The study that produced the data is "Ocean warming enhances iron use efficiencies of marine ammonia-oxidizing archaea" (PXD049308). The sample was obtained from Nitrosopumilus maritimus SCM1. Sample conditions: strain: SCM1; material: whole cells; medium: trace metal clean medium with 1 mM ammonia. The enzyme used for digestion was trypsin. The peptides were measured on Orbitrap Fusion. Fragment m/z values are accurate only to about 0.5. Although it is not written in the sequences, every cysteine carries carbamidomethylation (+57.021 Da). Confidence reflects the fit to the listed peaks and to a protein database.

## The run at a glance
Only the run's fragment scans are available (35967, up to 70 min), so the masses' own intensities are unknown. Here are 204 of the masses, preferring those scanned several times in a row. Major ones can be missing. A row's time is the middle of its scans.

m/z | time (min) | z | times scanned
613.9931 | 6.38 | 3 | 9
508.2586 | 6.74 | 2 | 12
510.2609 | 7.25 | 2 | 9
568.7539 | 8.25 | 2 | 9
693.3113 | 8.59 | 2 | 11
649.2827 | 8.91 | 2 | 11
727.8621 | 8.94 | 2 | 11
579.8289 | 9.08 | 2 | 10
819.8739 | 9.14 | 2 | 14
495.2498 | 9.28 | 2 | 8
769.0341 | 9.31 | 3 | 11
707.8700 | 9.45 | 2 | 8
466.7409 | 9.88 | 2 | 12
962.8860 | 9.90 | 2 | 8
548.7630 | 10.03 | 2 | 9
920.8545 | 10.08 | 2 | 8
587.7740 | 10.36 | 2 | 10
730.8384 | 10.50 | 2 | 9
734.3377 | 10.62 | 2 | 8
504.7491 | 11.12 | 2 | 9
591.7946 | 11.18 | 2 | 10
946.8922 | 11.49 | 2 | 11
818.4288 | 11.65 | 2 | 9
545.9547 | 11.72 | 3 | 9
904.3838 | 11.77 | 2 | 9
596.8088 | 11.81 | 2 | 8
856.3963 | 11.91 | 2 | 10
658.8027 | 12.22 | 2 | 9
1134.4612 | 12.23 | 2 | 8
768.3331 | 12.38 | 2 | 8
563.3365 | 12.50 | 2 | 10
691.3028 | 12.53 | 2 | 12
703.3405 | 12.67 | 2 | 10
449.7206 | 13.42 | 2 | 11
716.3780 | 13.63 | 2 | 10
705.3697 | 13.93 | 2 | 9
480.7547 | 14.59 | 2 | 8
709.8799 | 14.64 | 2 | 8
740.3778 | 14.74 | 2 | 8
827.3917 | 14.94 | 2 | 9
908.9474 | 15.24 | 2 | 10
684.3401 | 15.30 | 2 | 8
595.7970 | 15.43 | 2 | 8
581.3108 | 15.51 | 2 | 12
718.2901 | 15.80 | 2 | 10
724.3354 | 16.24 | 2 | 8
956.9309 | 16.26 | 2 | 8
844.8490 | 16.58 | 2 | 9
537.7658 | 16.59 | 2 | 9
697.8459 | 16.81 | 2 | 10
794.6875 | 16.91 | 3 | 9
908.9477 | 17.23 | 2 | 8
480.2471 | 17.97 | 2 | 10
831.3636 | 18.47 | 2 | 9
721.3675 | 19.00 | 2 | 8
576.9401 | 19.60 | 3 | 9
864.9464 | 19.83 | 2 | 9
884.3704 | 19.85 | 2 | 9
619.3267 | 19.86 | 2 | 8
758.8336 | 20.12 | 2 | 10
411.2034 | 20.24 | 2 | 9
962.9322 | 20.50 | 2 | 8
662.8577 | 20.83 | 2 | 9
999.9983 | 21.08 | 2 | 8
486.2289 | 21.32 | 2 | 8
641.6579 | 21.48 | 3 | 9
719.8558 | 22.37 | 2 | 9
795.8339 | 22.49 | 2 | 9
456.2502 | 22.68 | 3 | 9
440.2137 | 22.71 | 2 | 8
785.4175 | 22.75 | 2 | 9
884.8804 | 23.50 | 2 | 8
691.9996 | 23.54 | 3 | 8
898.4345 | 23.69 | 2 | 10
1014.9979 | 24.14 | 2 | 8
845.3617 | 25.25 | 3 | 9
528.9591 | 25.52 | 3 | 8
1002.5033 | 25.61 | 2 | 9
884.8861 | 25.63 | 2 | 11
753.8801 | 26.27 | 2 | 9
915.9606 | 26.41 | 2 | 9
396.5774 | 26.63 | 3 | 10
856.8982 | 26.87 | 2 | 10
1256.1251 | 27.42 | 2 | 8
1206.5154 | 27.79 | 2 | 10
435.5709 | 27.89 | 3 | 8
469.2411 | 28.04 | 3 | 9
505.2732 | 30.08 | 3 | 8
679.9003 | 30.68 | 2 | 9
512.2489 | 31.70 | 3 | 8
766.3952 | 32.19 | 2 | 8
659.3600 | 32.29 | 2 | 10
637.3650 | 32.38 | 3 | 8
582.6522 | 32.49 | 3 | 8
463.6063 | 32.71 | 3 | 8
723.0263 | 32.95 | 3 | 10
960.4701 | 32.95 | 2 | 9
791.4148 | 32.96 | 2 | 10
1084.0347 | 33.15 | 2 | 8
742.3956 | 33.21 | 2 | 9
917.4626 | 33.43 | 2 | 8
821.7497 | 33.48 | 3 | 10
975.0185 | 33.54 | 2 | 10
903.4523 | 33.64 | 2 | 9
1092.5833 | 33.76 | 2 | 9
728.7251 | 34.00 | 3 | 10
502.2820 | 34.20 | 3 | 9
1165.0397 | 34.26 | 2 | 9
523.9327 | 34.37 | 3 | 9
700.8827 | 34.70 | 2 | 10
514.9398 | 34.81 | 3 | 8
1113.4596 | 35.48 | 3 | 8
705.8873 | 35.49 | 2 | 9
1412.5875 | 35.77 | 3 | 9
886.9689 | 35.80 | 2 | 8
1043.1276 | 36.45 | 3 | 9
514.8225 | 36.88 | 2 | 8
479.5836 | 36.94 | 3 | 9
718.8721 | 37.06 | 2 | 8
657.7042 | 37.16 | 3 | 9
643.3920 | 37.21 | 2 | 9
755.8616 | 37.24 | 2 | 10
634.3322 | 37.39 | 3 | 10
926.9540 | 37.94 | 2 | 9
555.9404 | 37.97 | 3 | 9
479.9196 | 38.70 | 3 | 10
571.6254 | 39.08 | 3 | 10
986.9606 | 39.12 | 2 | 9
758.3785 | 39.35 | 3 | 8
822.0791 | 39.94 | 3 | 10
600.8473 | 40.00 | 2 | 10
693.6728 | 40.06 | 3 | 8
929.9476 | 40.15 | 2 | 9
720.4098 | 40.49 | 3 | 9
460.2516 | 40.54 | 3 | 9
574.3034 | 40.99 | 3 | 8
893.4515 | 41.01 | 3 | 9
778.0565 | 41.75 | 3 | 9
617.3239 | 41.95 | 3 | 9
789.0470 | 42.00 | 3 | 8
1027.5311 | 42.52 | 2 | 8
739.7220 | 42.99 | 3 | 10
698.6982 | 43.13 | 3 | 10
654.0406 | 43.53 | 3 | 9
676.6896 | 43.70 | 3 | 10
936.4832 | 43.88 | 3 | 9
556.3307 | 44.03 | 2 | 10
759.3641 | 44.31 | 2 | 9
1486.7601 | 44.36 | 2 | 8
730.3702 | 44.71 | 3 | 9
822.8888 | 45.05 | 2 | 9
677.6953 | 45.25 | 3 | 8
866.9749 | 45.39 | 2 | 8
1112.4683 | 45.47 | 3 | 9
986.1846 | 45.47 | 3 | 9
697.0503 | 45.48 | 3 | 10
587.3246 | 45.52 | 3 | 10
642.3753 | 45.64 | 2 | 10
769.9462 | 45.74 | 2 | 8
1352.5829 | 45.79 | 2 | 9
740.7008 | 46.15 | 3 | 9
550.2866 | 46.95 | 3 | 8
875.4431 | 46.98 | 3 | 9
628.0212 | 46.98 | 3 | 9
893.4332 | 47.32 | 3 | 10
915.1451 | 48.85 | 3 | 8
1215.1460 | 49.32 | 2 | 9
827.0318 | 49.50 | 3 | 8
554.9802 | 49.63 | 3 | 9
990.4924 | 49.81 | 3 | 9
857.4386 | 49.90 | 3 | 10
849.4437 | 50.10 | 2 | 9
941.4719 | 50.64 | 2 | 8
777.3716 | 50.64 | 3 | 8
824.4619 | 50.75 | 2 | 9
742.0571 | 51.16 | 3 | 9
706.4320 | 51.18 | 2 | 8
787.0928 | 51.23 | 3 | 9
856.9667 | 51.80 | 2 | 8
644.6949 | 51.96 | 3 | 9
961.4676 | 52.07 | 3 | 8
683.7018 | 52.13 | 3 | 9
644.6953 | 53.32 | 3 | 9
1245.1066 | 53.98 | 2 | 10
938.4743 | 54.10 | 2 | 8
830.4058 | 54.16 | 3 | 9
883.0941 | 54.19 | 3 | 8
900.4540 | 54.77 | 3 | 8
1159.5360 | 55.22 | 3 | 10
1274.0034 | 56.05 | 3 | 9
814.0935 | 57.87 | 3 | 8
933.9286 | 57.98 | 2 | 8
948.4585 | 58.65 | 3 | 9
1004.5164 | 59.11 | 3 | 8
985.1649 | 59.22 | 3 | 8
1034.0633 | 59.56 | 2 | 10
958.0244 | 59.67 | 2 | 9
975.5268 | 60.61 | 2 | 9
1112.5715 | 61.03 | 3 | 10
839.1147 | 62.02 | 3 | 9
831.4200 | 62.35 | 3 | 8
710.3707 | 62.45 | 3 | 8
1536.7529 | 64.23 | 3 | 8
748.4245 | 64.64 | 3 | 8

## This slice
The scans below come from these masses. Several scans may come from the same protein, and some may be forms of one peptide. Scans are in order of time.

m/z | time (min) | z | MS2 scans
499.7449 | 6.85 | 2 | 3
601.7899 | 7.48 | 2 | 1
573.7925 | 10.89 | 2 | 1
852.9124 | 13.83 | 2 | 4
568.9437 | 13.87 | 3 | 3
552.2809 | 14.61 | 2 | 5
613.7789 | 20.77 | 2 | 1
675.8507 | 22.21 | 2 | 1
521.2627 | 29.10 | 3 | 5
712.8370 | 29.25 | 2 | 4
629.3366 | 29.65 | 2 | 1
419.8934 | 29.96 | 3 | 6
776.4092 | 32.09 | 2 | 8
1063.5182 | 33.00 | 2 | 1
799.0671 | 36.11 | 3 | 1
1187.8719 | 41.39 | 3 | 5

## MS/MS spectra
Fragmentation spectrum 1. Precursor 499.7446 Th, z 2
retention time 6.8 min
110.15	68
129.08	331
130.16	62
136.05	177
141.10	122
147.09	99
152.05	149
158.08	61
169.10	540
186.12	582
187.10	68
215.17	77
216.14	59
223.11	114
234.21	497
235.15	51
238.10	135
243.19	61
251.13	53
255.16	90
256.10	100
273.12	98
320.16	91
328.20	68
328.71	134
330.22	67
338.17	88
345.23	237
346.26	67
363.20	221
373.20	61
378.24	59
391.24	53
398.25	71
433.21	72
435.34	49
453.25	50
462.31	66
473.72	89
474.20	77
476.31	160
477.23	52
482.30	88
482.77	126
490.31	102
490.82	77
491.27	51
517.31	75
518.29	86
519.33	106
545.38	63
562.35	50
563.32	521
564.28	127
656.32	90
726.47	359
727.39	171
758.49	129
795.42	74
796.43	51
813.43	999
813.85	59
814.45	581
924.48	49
Assignments: y1 +K at 147.09, y2 +S at 234.21, y3 +E at 363.20, y4 +I at 476.31, y5 +S at 563.32, y6 +Y at 726.47, y7 +S at 813.43, b2 +GQ at 186.12, b3 +S at 273.12, y1-H2O at 129.08, y3-H2O at 345.23, y5-H2O at 545.38, y7-H2O at 795.42, y8-NH3 at 924.48, b2-NH3 at 169.10, b3-H2O at 255.16, b3-NH3 at 256.10, a2 at 158.08, precursor-H2O++ at 490.82, Imm-Y at 136.05, y4 M+1 at 477.23, y5 M+1 at 564.28, y6 M+1 at 727.39
Top candidate: GQSYSIESK (0.99)
Source protein: Glutamine synthetase (Nmar_1790, A9A3Y6)

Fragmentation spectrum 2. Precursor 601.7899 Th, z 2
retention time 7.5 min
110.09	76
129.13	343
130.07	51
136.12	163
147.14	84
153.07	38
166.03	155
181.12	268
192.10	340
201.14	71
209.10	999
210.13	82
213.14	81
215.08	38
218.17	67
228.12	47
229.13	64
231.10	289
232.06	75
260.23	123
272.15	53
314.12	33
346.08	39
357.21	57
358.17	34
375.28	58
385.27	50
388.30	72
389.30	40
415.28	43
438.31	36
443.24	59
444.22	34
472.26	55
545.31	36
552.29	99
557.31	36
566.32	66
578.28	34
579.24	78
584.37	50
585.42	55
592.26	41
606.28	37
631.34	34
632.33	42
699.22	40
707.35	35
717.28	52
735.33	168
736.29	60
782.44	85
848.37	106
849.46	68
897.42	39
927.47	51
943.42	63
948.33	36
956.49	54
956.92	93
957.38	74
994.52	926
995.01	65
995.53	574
Assignments: y1 +K at 147.14, y2 +I at 260.23, y3 +E at 389.30, y4 +Y at 552.29, y6 +TE at 782.44, y7 +D at 897.42, y8 +P at 994.52, y9++ +H at 566.32, b2 +AH at 209.10, b8 at 943.42, y1-H2O at 129.13, a2 at 181.12, Imm-H at 110.09, Imm-Y at 136.12
Top candidate: AHPDTEYEIK (0.99)
Source protein: Probable porphobilinogen deaminase (hemC, A9A1A1)

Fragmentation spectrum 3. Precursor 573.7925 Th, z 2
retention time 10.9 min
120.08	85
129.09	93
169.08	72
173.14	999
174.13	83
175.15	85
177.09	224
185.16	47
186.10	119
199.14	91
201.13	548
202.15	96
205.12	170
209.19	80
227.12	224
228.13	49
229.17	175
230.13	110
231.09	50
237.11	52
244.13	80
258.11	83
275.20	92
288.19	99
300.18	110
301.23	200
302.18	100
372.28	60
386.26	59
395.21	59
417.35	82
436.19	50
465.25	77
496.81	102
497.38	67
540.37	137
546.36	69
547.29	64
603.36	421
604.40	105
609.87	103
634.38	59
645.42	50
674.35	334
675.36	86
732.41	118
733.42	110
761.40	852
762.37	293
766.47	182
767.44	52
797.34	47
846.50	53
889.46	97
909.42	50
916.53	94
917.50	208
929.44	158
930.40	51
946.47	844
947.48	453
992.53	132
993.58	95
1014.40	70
Assignments: y1 +R at 175.15, y2 +L at 288.19, y3 +E at 417.35, y4 +E at 546.36, y5 +G at 603.36, y6 +A at 674.35, y7 +S at 761.40, y8 +Q at 889.46, y9 +G at 946.47, b2 +SL at 201.13, b3 +G at 258.11, b4 +Q at 386.26, y7-H2O++ at 372.28, y8-H2O++ at 436.19, y9-NH3 at 929.44, a2 at 173.14, y5 M+1 at 604.40, y6 M+1 at 675.36, y7 M+1 at 762.37, y9-NH3 M+1 at 930.40, y9 M+1 at 947.48
Top candidate: SLGQSAGEELR (0.99)
Source protein: Probable porphobilinogen deaminase (hemC, A9A1A1)

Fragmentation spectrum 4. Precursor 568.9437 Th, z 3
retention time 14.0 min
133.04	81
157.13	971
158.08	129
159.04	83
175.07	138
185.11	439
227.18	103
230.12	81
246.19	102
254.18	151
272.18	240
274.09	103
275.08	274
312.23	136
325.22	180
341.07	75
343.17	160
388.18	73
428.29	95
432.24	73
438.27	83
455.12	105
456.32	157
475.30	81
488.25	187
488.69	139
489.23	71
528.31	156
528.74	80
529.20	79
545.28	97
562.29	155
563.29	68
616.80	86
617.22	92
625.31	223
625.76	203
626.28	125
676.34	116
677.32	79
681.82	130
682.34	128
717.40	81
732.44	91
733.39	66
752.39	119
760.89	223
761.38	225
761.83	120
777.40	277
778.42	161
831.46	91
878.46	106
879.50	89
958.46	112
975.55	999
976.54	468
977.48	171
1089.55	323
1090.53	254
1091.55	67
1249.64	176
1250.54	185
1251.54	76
Assignments: y1 +R at 175.07, y2 +H at 312.23, y3 +Y at 475.30, y4 +S at 562.29, y5 +N at 676.34, y6 +T at 777.40, y7 +T at 878.46, y8 +P at 975.55, y8++ at 488.25, y9 +N at 1089.55, y10 +C at 1249.64, y10++ at 625.31, y11++ +I at 681.82, y12++ +A at 717.40, y13++ +S at 760.89, b2 +AL at 185.11, b3 +S at 272.18, b4 +A at 343.17, b5 +I at 456.32, y8-NH3 at 958.46, b3-H2O at 254.18, b4-H2O at 325.22, b5-H2O at 438.27, a5 at 428.29, a2 or y1-H2O at 157.13, y9++ or y4-NH3 at 545.28, y6 M+1 at 778.42, y8 M+1 at 976.54, y9 M+1 at 1090.53
Top candidate: ALSAICNPTTNSYHR (0.99)
Source protein: Glutamine synthetase (Nmar_1790, A9A3Y6)

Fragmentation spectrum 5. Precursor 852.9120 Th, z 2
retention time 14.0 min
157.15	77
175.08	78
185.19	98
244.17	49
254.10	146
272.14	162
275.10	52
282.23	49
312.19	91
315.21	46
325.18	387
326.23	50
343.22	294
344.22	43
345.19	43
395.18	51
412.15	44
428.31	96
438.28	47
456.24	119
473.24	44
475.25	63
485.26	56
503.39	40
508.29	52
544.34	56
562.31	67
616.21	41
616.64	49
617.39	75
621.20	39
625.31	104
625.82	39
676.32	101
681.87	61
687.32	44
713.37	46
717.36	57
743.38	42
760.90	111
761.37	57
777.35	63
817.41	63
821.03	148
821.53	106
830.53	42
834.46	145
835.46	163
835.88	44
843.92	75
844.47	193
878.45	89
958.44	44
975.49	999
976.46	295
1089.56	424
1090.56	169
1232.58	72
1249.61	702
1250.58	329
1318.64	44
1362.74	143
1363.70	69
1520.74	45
The same neutral mass as scan 4, at another charge and at about the same time. The peaks in common include scan 4's y7, y8, y9, y10, y10++, y11++, y12++ and y13++.
Assignments: y1 +R at 175.08, y2 +H at 312.19, y3 +Y at 475.25, y4 +S at 562.31, y5 +N at 676.32, y6 +T at 777.35, y7 +T at 878.45, y8 +P at 975.49, y9 +N at 1089.56, y10 +C at 1249.61, y10++ at 625.31, y11 +I at 1362.74, y11++ at 681.87, y12++ +A at 717.36, y13 +S at 1520.74, y13++ at 760.90, y14++ +L at 817.41, b2 +AL at 185.19, b3 +S at 272.14, b4 +A at 343.22, b5 +I at 456.24, y4-H2O at 544.34, y8-NH3 at 958.44, y10-NH3 at 1232.58, b3-H2O at 254.10, b4-H2O at 325.18, b5-H2O at 438.28, b7-NH3 at 713.37, a3 at 244.17, a4 at 315.21, a5 at 428.31, precursor-H2O++ at 843.92, y8 M+1 at 976.46, y9 M+1 at 1090.56, y10 M+1 at 1250.58, y11 M+1 at 1363.70
Top candidate: ALSAICNPTTNSYHR (0.99)
Source protein: Glutamine synthetase (Nmar_1790, A9A3Y6)

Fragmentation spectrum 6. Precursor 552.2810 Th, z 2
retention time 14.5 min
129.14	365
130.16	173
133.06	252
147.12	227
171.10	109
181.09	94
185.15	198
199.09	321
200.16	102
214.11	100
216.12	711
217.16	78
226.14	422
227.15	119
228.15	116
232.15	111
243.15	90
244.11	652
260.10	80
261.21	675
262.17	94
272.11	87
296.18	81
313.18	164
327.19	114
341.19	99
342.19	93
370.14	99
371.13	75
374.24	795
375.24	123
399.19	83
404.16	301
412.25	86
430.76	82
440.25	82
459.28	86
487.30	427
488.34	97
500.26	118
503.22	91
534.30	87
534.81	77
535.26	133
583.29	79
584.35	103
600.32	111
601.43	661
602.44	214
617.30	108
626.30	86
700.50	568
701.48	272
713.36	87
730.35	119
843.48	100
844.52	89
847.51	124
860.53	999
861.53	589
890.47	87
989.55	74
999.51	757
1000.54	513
Assignments: y1 +K at 147.12, y2 +N at 261.21, y3 +L at 374.24, y4 +I at 487.30, y5 +N at 601.43, y6 +V at 700.50, y7 +C at 860.53, y7++ at 430.76, y8 +E at 989.55, b2 +NE at 244.11, b3 +C at 404.16, b4 +V at 503.22, b5 +N at 617.30, b6 +I at 730.35, b7 +L at 843.48, y1-H2O at 129.14, y2-H2O at 243.15, y5-H2O at 583.29, y5-NH3 at 584.35, b2-H2O at 226.14, b5-NH3 at 600.32, b6-NH3 at 713.36, a2 at 216.12, y3 M+1 at 375.24, y4 M+1 at 488.34, y5 M+1 at 602.44, y6 M+1 at 701.48, y7 M+1 at 861.53
Top candidate: NECVNILNK (0.99)
Source protein: Glutamine synthetase (Nmar_1790, A9A3Y6)

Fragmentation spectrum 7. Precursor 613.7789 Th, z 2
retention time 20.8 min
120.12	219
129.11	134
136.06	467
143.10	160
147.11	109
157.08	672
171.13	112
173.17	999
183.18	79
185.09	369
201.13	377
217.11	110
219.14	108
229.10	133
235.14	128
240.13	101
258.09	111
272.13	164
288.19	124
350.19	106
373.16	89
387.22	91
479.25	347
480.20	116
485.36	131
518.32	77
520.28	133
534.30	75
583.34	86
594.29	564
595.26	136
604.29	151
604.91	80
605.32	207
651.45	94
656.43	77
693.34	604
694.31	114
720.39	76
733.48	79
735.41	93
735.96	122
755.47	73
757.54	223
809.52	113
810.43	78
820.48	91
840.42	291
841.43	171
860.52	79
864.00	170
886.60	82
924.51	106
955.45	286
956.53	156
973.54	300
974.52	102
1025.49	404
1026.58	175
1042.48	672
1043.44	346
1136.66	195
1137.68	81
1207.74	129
Assignments: y4 at 479.25, y5 +D at 594.29, y6 +V at 693.34, y7 +F at 840.42, y8 +D at 955.45, y9 +S at 1042.48, b2 +AL at 185.09, b3 +S at 272.13, b4 +D at 387.22, b5 +F at 534.30, y9-NH3 at 1025.49, a2 at 157.08, a7 at 720.39, precursor-H2O++ at 604.91, Imm-F at 120.12, y4 M+1 at 480.20, y5 M+1 at 595.26, y6 M+1 at 694.31, y7 M+1 at 841.43, y8 M+1 at 956.53, y9-NH3 M+1 at 1026.58, y9 M+1 at 1043.44
Top candidate: ALSDFVDSGCR (0.99)
Source protein: Probable porphobilinogen deaminase (hemC, A9A1A1)

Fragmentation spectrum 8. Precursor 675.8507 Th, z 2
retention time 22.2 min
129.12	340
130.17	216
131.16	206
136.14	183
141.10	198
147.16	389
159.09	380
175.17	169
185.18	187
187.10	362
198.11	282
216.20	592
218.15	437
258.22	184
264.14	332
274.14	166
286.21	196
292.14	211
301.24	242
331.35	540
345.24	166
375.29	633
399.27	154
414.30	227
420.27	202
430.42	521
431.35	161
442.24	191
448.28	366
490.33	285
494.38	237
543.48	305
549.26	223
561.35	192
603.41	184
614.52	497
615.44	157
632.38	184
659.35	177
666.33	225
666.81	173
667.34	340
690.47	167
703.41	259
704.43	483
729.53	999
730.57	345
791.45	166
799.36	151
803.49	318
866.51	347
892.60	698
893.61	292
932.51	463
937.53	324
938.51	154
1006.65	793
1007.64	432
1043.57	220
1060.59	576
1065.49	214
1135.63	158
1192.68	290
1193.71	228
Assignments: y1 +K at 147.16, y2 +A at 218.15, y3 +L at 331.35, y4 +V at 430.42, y5 +I at 543.48, y6 +A at 614.52, y7 +D at 729.53, y8 +Y at 892.60, y9 +N at 1006.65, y10 +E at 1135.63, y11 +G at 1192.68, b2 +AS at 159.09, b3 +G at 216.20, b4 +E at 345.24, y1-H2O at 129.12, b2-H2O at 141.10, b3-H2O at 198.11, b5-NH3 at 442.24, b8-NH3 at 791.45, precursor-H2O++ at 666.81, Imm-Y at 136.14, y4 M+1 at 431.35, y6 M+1 at 615.44, y7 M+1 at 730.57, y8 M+1 at 893.61, y9 M+1 at 1007.64, y11 M+1 at 1193.71
Top candidate: ASGENYDAIVLAK (0.99)
Source protein: Probable porphobilinogen deaminase (hemC, A9A1A1)

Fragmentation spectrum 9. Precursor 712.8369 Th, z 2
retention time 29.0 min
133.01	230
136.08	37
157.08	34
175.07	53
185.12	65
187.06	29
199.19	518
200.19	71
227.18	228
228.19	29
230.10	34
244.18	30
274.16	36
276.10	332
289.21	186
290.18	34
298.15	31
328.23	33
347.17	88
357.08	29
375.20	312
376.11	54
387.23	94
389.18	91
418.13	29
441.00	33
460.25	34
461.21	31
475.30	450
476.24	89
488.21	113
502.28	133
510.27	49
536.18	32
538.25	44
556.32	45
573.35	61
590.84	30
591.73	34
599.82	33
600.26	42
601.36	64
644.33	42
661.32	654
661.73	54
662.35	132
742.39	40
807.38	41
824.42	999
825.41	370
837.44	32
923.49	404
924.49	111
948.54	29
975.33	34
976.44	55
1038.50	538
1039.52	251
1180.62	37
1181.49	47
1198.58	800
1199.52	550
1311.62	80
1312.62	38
Assignments: y1 +R at 175.07, y2 +N at 289.21, y3 +E at 418.13, y4 +G at 475.30, y5 +W at 661.32, y6 +Y at 824.42, y7 +V at 923.49, y8 +D at 1038.50, y9 +C at 1198.58, y9++ at 599.82, y10 +L at 1311.62, b2 +LL at 227.18, b3 +C at 387.23, b4 +D at 502.28, b5 +V at 601.36, y1-H2O at 157.08, y5-NH3 at 644.33, y6-NH3 at 807.38, y9-H2O at 1180.62, y9-NH3 at 1181.49, y9-H2O++ at 590.84, a2 at 199.19, a5 at 573.35, Imm-Y at 136.08, y4 M+1 at 476.24, y6 M+1 at 825.41, y7 M+1 at 924.49, y8 M+1 at 1039.52, y9 M+1 at 1199.52, y10 M+1 at 1312.62
Top candidate: LLCDVYWGENR (0.99)
Source protein: Glutamine synthetase (Nmar_1790, A9A3Y6)

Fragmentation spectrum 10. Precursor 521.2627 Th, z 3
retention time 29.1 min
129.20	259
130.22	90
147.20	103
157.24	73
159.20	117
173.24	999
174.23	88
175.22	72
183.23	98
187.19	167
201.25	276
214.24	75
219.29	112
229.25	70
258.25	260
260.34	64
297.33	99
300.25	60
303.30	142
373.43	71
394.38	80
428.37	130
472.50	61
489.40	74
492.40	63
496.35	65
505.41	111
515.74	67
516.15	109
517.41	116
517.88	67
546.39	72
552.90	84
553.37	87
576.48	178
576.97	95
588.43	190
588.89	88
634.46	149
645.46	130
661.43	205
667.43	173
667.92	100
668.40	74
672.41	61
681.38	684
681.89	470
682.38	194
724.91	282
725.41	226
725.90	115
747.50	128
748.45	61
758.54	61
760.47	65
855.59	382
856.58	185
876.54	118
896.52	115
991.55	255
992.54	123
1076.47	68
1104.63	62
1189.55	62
Assignments: y1 +K at 147.20, y2 +R at 303.30, y4 +SD at 505.41, y5 +E at 634.46, y6 +L at 747.50, y7 +E at 876.54, y8 +D at 991.55, y8++ at 496.35, y9 +L at 1104.63, y9++ at 552.90, y10++ +A at 588.43, y12++ +GE at 681.38, y13+++ +L at 492.40, b2 +SL at 201.25, b3 +G at 258.25, y1-H2O at 129.20, y12-H2O++ at 672.41, b2-H2O at 183.23, a2 at 173.24, y6 M+1 at 748.45, y8 M+1 at 992.54
Top candidate: SLGEALDELESDRK (0.99)
Source protein: Glutamine synthetase (Nmar_1790, A9A3Y6)

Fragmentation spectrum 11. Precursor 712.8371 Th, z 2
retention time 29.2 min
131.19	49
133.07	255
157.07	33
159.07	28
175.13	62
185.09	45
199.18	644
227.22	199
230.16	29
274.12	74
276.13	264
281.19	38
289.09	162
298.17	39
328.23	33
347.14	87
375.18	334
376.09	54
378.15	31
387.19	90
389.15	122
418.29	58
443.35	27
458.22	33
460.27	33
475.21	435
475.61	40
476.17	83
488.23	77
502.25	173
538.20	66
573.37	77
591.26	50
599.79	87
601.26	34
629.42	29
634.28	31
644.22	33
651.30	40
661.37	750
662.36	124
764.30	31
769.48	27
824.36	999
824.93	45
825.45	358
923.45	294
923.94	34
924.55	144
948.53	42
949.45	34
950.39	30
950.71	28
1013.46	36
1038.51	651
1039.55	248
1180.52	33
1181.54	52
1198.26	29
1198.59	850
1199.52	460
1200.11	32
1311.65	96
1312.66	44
Same precursor as scan 9 and at about the same time. Recurring here: that scan's y4, y5, y6, y7, y8, y9, y9++ and y10.
Assignments: y1 +R at 175.13, y2 +N at 289.09, y3 +E at 418.29, y4 +G at 475.21, y5 +W at 661.37, y6 +Y at 824.36, y7 +V at 923.45, y8 +D at 1038.51, y9 +C at 1198.59, y9++ at 599.79, y10 +L at 1311.65, b2 +LL at 227.22, b3 +C at 387.19, b4 +D at 502.25, b5 +V at 601.26, b6 +Y at 764.30, y1-H2O at 157.07, y4-NH3 at 458.22, y5-NH3 at 644.22, y9-H2O at 1180.52, y9-NH3 at 1181.54, a2 at 199.18, a5 at 573.37, Imm-W at 159.07, y5 M+1 at 662.36, y8 M+1 at 1039.55, y9 M+1 at 1199.52, y10 M+1 at 1312.66
Top candidate: LLCDVYWGENR (0.99)
Source protein: Glutamine synthetase (Nmar_1790, A9A3Y6)

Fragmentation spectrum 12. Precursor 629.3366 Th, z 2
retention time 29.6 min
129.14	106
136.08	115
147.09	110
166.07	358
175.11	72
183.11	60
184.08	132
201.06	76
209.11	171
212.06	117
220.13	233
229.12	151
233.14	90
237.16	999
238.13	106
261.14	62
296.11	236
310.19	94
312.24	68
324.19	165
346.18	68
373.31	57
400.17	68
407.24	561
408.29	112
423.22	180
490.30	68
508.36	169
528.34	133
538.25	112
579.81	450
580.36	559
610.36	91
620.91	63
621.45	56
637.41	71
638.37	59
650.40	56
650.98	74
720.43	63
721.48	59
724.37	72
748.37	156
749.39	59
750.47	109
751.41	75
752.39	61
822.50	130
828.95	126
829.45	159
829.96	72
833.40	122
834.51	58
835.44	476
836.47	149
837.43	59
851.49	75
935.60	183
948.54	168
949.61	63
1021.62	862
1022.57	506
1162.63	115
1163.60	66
Assignments: y1 +K at 147.09, y2 +Y at 310.19, y3 +P at 407.24, y4 +T at 508.36, y5 +L at 621.45, y6 +V at 720.43, y7 +D at 835.44, y8 +W at 1021.62, y9++ +H at 579.81, b2 +VH at 237.16, b3 +W at 423.22, b4 +D at 538.25, b5 +V at 637.41, b6 +L at 750.47, b7 +T at 851.49, b8 +P at 948.54, y1-H2O at 129.14, y4-H2O at 490.30, b2-NH3 at 220.13, b7-H2O at 833.40, a2 at 209.11, Imm-Y at 136.08, y3 M+1 at 408.29, b7-H2O M+1 at 834.51, y7 M+1 at 836.47, b8 M+1 at 949.61, y8 M+1 at 1022.57
Top candidate: VHWDVLTPYK (0.99)
Source protein: Glutamine synthetase (Nmar_1790, A9A3Y6)

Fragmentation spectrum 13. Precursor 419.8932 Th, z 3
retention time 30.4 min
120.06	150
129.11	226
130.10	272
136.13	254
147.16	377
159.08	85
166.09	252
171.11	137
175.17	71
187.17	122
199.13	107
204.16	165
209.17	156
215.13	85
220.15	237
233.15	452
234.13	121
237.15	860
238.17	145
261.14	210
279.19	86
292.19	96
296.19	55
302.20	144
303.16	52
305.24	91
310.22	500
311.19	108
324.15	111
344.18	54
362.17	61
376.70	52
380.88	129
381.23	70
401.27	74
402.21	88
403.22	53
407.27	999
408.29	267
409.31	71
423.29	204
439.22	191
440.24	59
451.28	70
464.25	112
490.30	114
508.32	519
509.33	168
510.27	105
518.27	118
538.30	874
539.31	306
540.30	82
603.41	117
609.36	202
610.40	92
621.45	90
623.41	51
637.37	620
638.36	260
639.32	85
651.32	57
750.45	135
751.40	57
The same neutral mass as scan 12, at another charge. Recurring here: scan 12's b4, b5, b6, y1, y2, y3, y4 and y5.
Assignments: y1 +K at 147.16, y2 +Y at 310.22, y3 +P at 407.27, y3++ at 204.16, y4 +T at 508.32, y5 +L at 621.45, b2 +VH at 237.15, b3 +W at 423.29, b4 +D at 538.30, b5 +V at 637.37, b6 +L at 750.45, y1-H2O at 129.11, y1-NH3 at 130.10, y2-H2O at 292.19, y4-H2O at 490.30, a2 at 209.17, Imm-Y at 136.13, Imm-W at 159.08, y3 M+1 at 408.29, y4 M+1 at 509.33, b4 M+1 at 539.31, b5 M+1 at 638.36, b6 M+1 at 751.40
Top candidate: VHWDVLTPYK (0.99)
Source protein: Glutamine synthetase (Nmar_1790, A9A3Y6)

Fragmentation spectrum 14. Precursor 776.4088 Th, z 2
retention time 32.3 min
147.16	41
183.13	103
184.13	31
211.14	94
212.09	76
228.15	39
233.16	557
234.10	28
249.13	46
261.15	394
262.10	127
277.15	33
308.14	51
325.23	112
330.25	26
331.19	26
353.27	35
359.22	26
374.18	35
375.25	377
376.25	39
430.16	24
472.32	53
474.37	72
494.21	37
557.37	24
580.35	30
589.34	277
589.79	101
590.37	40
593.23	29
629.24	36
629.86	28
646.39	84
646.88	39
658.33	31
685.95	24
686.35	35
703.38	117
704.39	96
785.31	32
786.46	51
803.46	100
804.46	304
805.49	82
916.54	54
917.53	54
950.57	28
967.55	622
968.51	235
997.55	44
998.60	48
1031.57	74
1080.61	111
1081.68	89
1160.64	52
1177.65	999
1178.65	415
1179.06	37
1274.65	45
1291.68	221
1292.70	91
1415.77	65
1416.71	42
Assignments: y1 +K at 147.16, y4 +VID at 474.37, y5 +D at 589.34, y6 +N at 703.38, y7 +T at 804.46, y8 +Y at 967.55, y9 +I at 1080.61, y10 +P at 1177.65, y10++ at 589.79, y11 +N at 1291.68, y11++ at 646.39, b2 +FL at 261.15, b4 +NP at 472.32, y6-NH3 at 686.35, y7-H2O at 786.46, y8-NH3 at 950.57, y11-NH3 at 1274.65, a2 at 233.16, a5 at 557.37, y3 or b3 at 375.25, y7 M+1 at 805.49, y8 M+1 at 968.51, y9 M+1 at 1081.68, y10 M+1 at 1178.65, y11 M+1 at 1292.70
Top candidate: FLNPIYTNDVIDK (0.99)
Source protein: Glutamine synthetase (Nmar_1790, A9A3Y6)

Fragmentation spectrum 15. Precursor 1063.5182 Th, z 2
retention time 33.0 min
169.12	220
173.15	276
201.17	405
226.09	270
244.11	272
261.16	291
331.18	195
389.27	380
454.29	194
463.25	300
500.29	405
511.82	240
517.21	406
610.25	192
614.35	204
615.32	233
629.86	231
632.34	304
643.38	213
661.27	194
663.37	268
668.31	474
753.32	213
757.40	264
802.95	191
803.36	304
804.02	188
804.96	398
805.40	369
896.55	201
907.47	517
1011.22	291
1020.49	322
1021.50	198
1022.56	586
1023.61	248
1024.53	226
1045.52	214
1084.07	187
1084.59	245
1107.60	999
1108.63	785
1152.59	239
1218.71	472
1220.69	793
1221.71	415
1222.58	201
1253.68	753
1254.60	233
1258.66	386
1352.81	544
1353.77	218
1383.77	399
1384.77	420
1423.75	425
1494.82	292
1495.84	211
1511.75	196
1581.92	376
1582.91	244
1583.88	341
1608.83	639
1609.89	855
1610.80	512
Assignments: y5 at 668.31, y7 +EV at 896.55, y8 +Q at 1024.53, y9 +Q at 1152.59, y10 +T at 1253.68, y11 +V at 1352.81, y12 +A at 1423.75, y13 +A at 1494.82, b3 +IFQ at 389.27, b5 +NE at 632.34, b5-H2O at 614.35, b5-NH3 at 615.32, b7-NH3 at 757.40, b10-H2O at 1084.59, y2-NH3 or b2-NH3 at 244.11, y2 or b2 at 261.16, y10 M+1 at 1254.60, y11 M+1 at 1353.77, y13 M+1 at 1495.84
Top candidate: IFQNEAAVTQQEVMEFNK (0.99)
Source protein: Carboxypeptidase regulatory-like domain-containing protein (Nmar_1329, A9A2I6)

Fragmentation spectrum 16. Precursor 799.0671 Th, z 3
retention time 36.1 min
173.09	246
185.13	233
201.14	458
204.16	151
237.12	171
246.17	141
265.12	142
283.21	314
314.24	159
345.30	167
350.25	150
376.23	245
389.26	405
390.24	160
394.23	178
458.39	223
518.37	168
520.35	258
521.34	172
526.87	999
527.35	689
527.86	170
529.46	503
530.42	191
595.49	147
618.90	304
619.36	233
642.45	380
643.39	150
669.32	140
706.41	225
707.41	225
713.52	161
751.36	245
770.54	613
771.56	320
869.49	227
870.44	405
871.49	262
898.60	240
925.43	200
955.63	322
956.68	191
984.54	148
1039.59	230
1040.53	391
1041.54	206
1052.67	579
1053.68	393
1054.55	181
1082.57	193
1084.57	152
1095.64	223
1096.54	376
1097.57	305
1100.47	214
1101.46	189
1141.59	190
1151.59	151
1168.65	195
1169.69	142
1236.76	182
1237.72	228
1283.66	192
Assignments: y2 +AR at 246.17, y3 +V at 345.30, y4 +I at 458.39, y5 +A at 529.46, y6 +I at 642.45, y7 +A at 713.52, y8 +G at 770.54, y9 +Q at 898.60, y10 +G at 955.63, y11 +P at 1052.67, y11++ at 526.87, y13 +PS at 1236.76, y13++ at 618.90, b2 +YT at 265.12, b3 +E at 394.23, b8 at 925.43, b3-H2O at 376.23, b10-H2O at 1141.59, a2 at 237.12, y5 M+1 at 530.42, y6 M+1 at 643.39, y8 M+1 at 771.56, y10 M+1 at 956.68, y11 M+1 at 1053.68
Top candidate: YTELSTDDFSPSPGQGAIAIVAR (0.99)
Source protein: Probable porphobilinogen deaminase (hemC, A9A1A1)

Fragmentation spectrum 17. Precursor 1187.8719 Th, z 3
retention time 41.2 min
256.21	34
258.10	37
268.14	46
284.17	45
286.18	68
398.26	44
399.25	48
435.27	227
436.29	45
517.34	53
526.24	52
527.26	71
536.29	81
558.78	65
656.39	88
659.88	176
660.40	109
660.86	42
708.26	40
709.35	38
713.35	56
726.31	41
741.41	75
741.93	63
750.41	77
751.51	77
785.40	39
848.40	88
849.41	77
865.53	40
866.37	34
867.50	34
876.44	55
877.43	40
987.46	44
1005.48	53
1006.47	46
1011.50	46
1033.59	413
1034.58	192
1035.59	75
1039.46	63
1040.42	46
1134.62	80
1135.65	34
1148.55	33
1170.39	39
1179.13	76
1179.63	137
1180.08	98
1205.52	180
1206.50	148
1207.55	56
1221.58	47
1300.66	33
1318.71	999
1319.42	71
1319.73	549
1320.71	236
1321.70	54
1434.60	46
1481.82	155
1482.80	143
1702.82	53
Assignments: y3 +PYR at 435.27, y4 +T at 536.29, y6 +TL at 750.41, y7 +D at 865.53, y9 +PA at 1033.59, y9++ at 517.34, y10 +T at 1134.62, y11 +S at 1221.58, y12 +P at 1318.71, y12++ at 659.88, y13 +Y at 1481.82, y13++ at 741.41, y21++ at 1179.13, b6 at 726.31, b11 at 1205.52, y7-NH3 at 848.40, y12-H2O at 1300.66, b6-H2O at 708.26, a7 at 785.40, y3 M+1 at 436.29, y9 M+1 at 1034.58, y10 M+1 at 1135.65, b11 M+1 at 1206.50
Top candidate: EAPWNQSGDGYPMGLQEGYYPSTPADTLTPYR (0.90)
Source protein: Glutamine synthetase (Nmar_1790, A9A3Y6)

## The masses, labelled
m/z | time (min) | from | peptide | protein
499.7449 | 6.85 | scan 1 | GQSYSIESK | Glutamine synthetase (A9A3Y6)
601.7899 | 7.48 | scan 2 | AHPDTEYEIK | hemC
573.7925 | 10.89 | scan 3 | SLGQSAGEELR | hemC
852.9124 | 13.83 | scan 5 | ALSAICNPTTNSYHR | Glutamine synthetase (A9A3Y6)
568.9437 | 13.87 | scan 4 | ALSAICNPTTNSYHR | Glutamine synthetase (A9A3Y6)
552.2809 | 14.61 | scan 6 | NECVNILNK | Glutamine synthetase (A9A3Y6)
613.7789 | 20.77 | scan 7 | ALSDFVDSGCR | hemC
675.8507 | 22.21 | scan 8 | ASGENYDAIVLAK | hemC
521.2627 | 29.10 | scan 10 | SLGEALDELESDRK | Glutamine synthetase (A9A3Y6)
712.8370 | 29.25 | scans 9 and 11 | LLCDVYWGENR | Glutamine synthetase (A9A3Y6)
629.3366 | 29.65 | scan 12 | VHWDVLTPYK | Glutamine synthetase (A9A3Y6)
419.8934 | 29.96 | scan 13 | VHWDVLTPYK | Glutamine synthetase (A9A3Y6)
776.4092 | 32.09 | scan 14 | FLNPIYTNDVIDK | Glutamine synthetase (A9A3Y6)
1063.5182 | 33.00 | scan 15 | IFQNEAAVTQQEVMEFNK | Carboxypeptidase regulatory-like domain-containing protein (A9A2I6)
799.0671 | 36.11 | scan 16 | YTELSTDDFSPSPGQGAIAIVAR | hemC
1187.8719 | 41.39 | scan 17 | EAPWNQSGDGYPMGLQEGYYPSTPADTLTPYR | Glutamine synthetase (A9A3Y6)

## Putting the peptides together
- Scans 1, 4, 5, 6, 9, 10, 11, 12, 13, 14 and 17: 8 peptides of Glutamine synthetase (Nmar_1790, A9A3Y6). These scans cover residues 108-118, 158-217, 325-339 and 437-463 of its 490 residues.
- Scans 2, 3, 7, 8 and 16: 5 peptides of Probable porphobilinogen deaminase (hemC, A9A1A1). These scans cover residues 27-36, 155-167, 179-201, 228-238 and 280-290 of its 311 residues.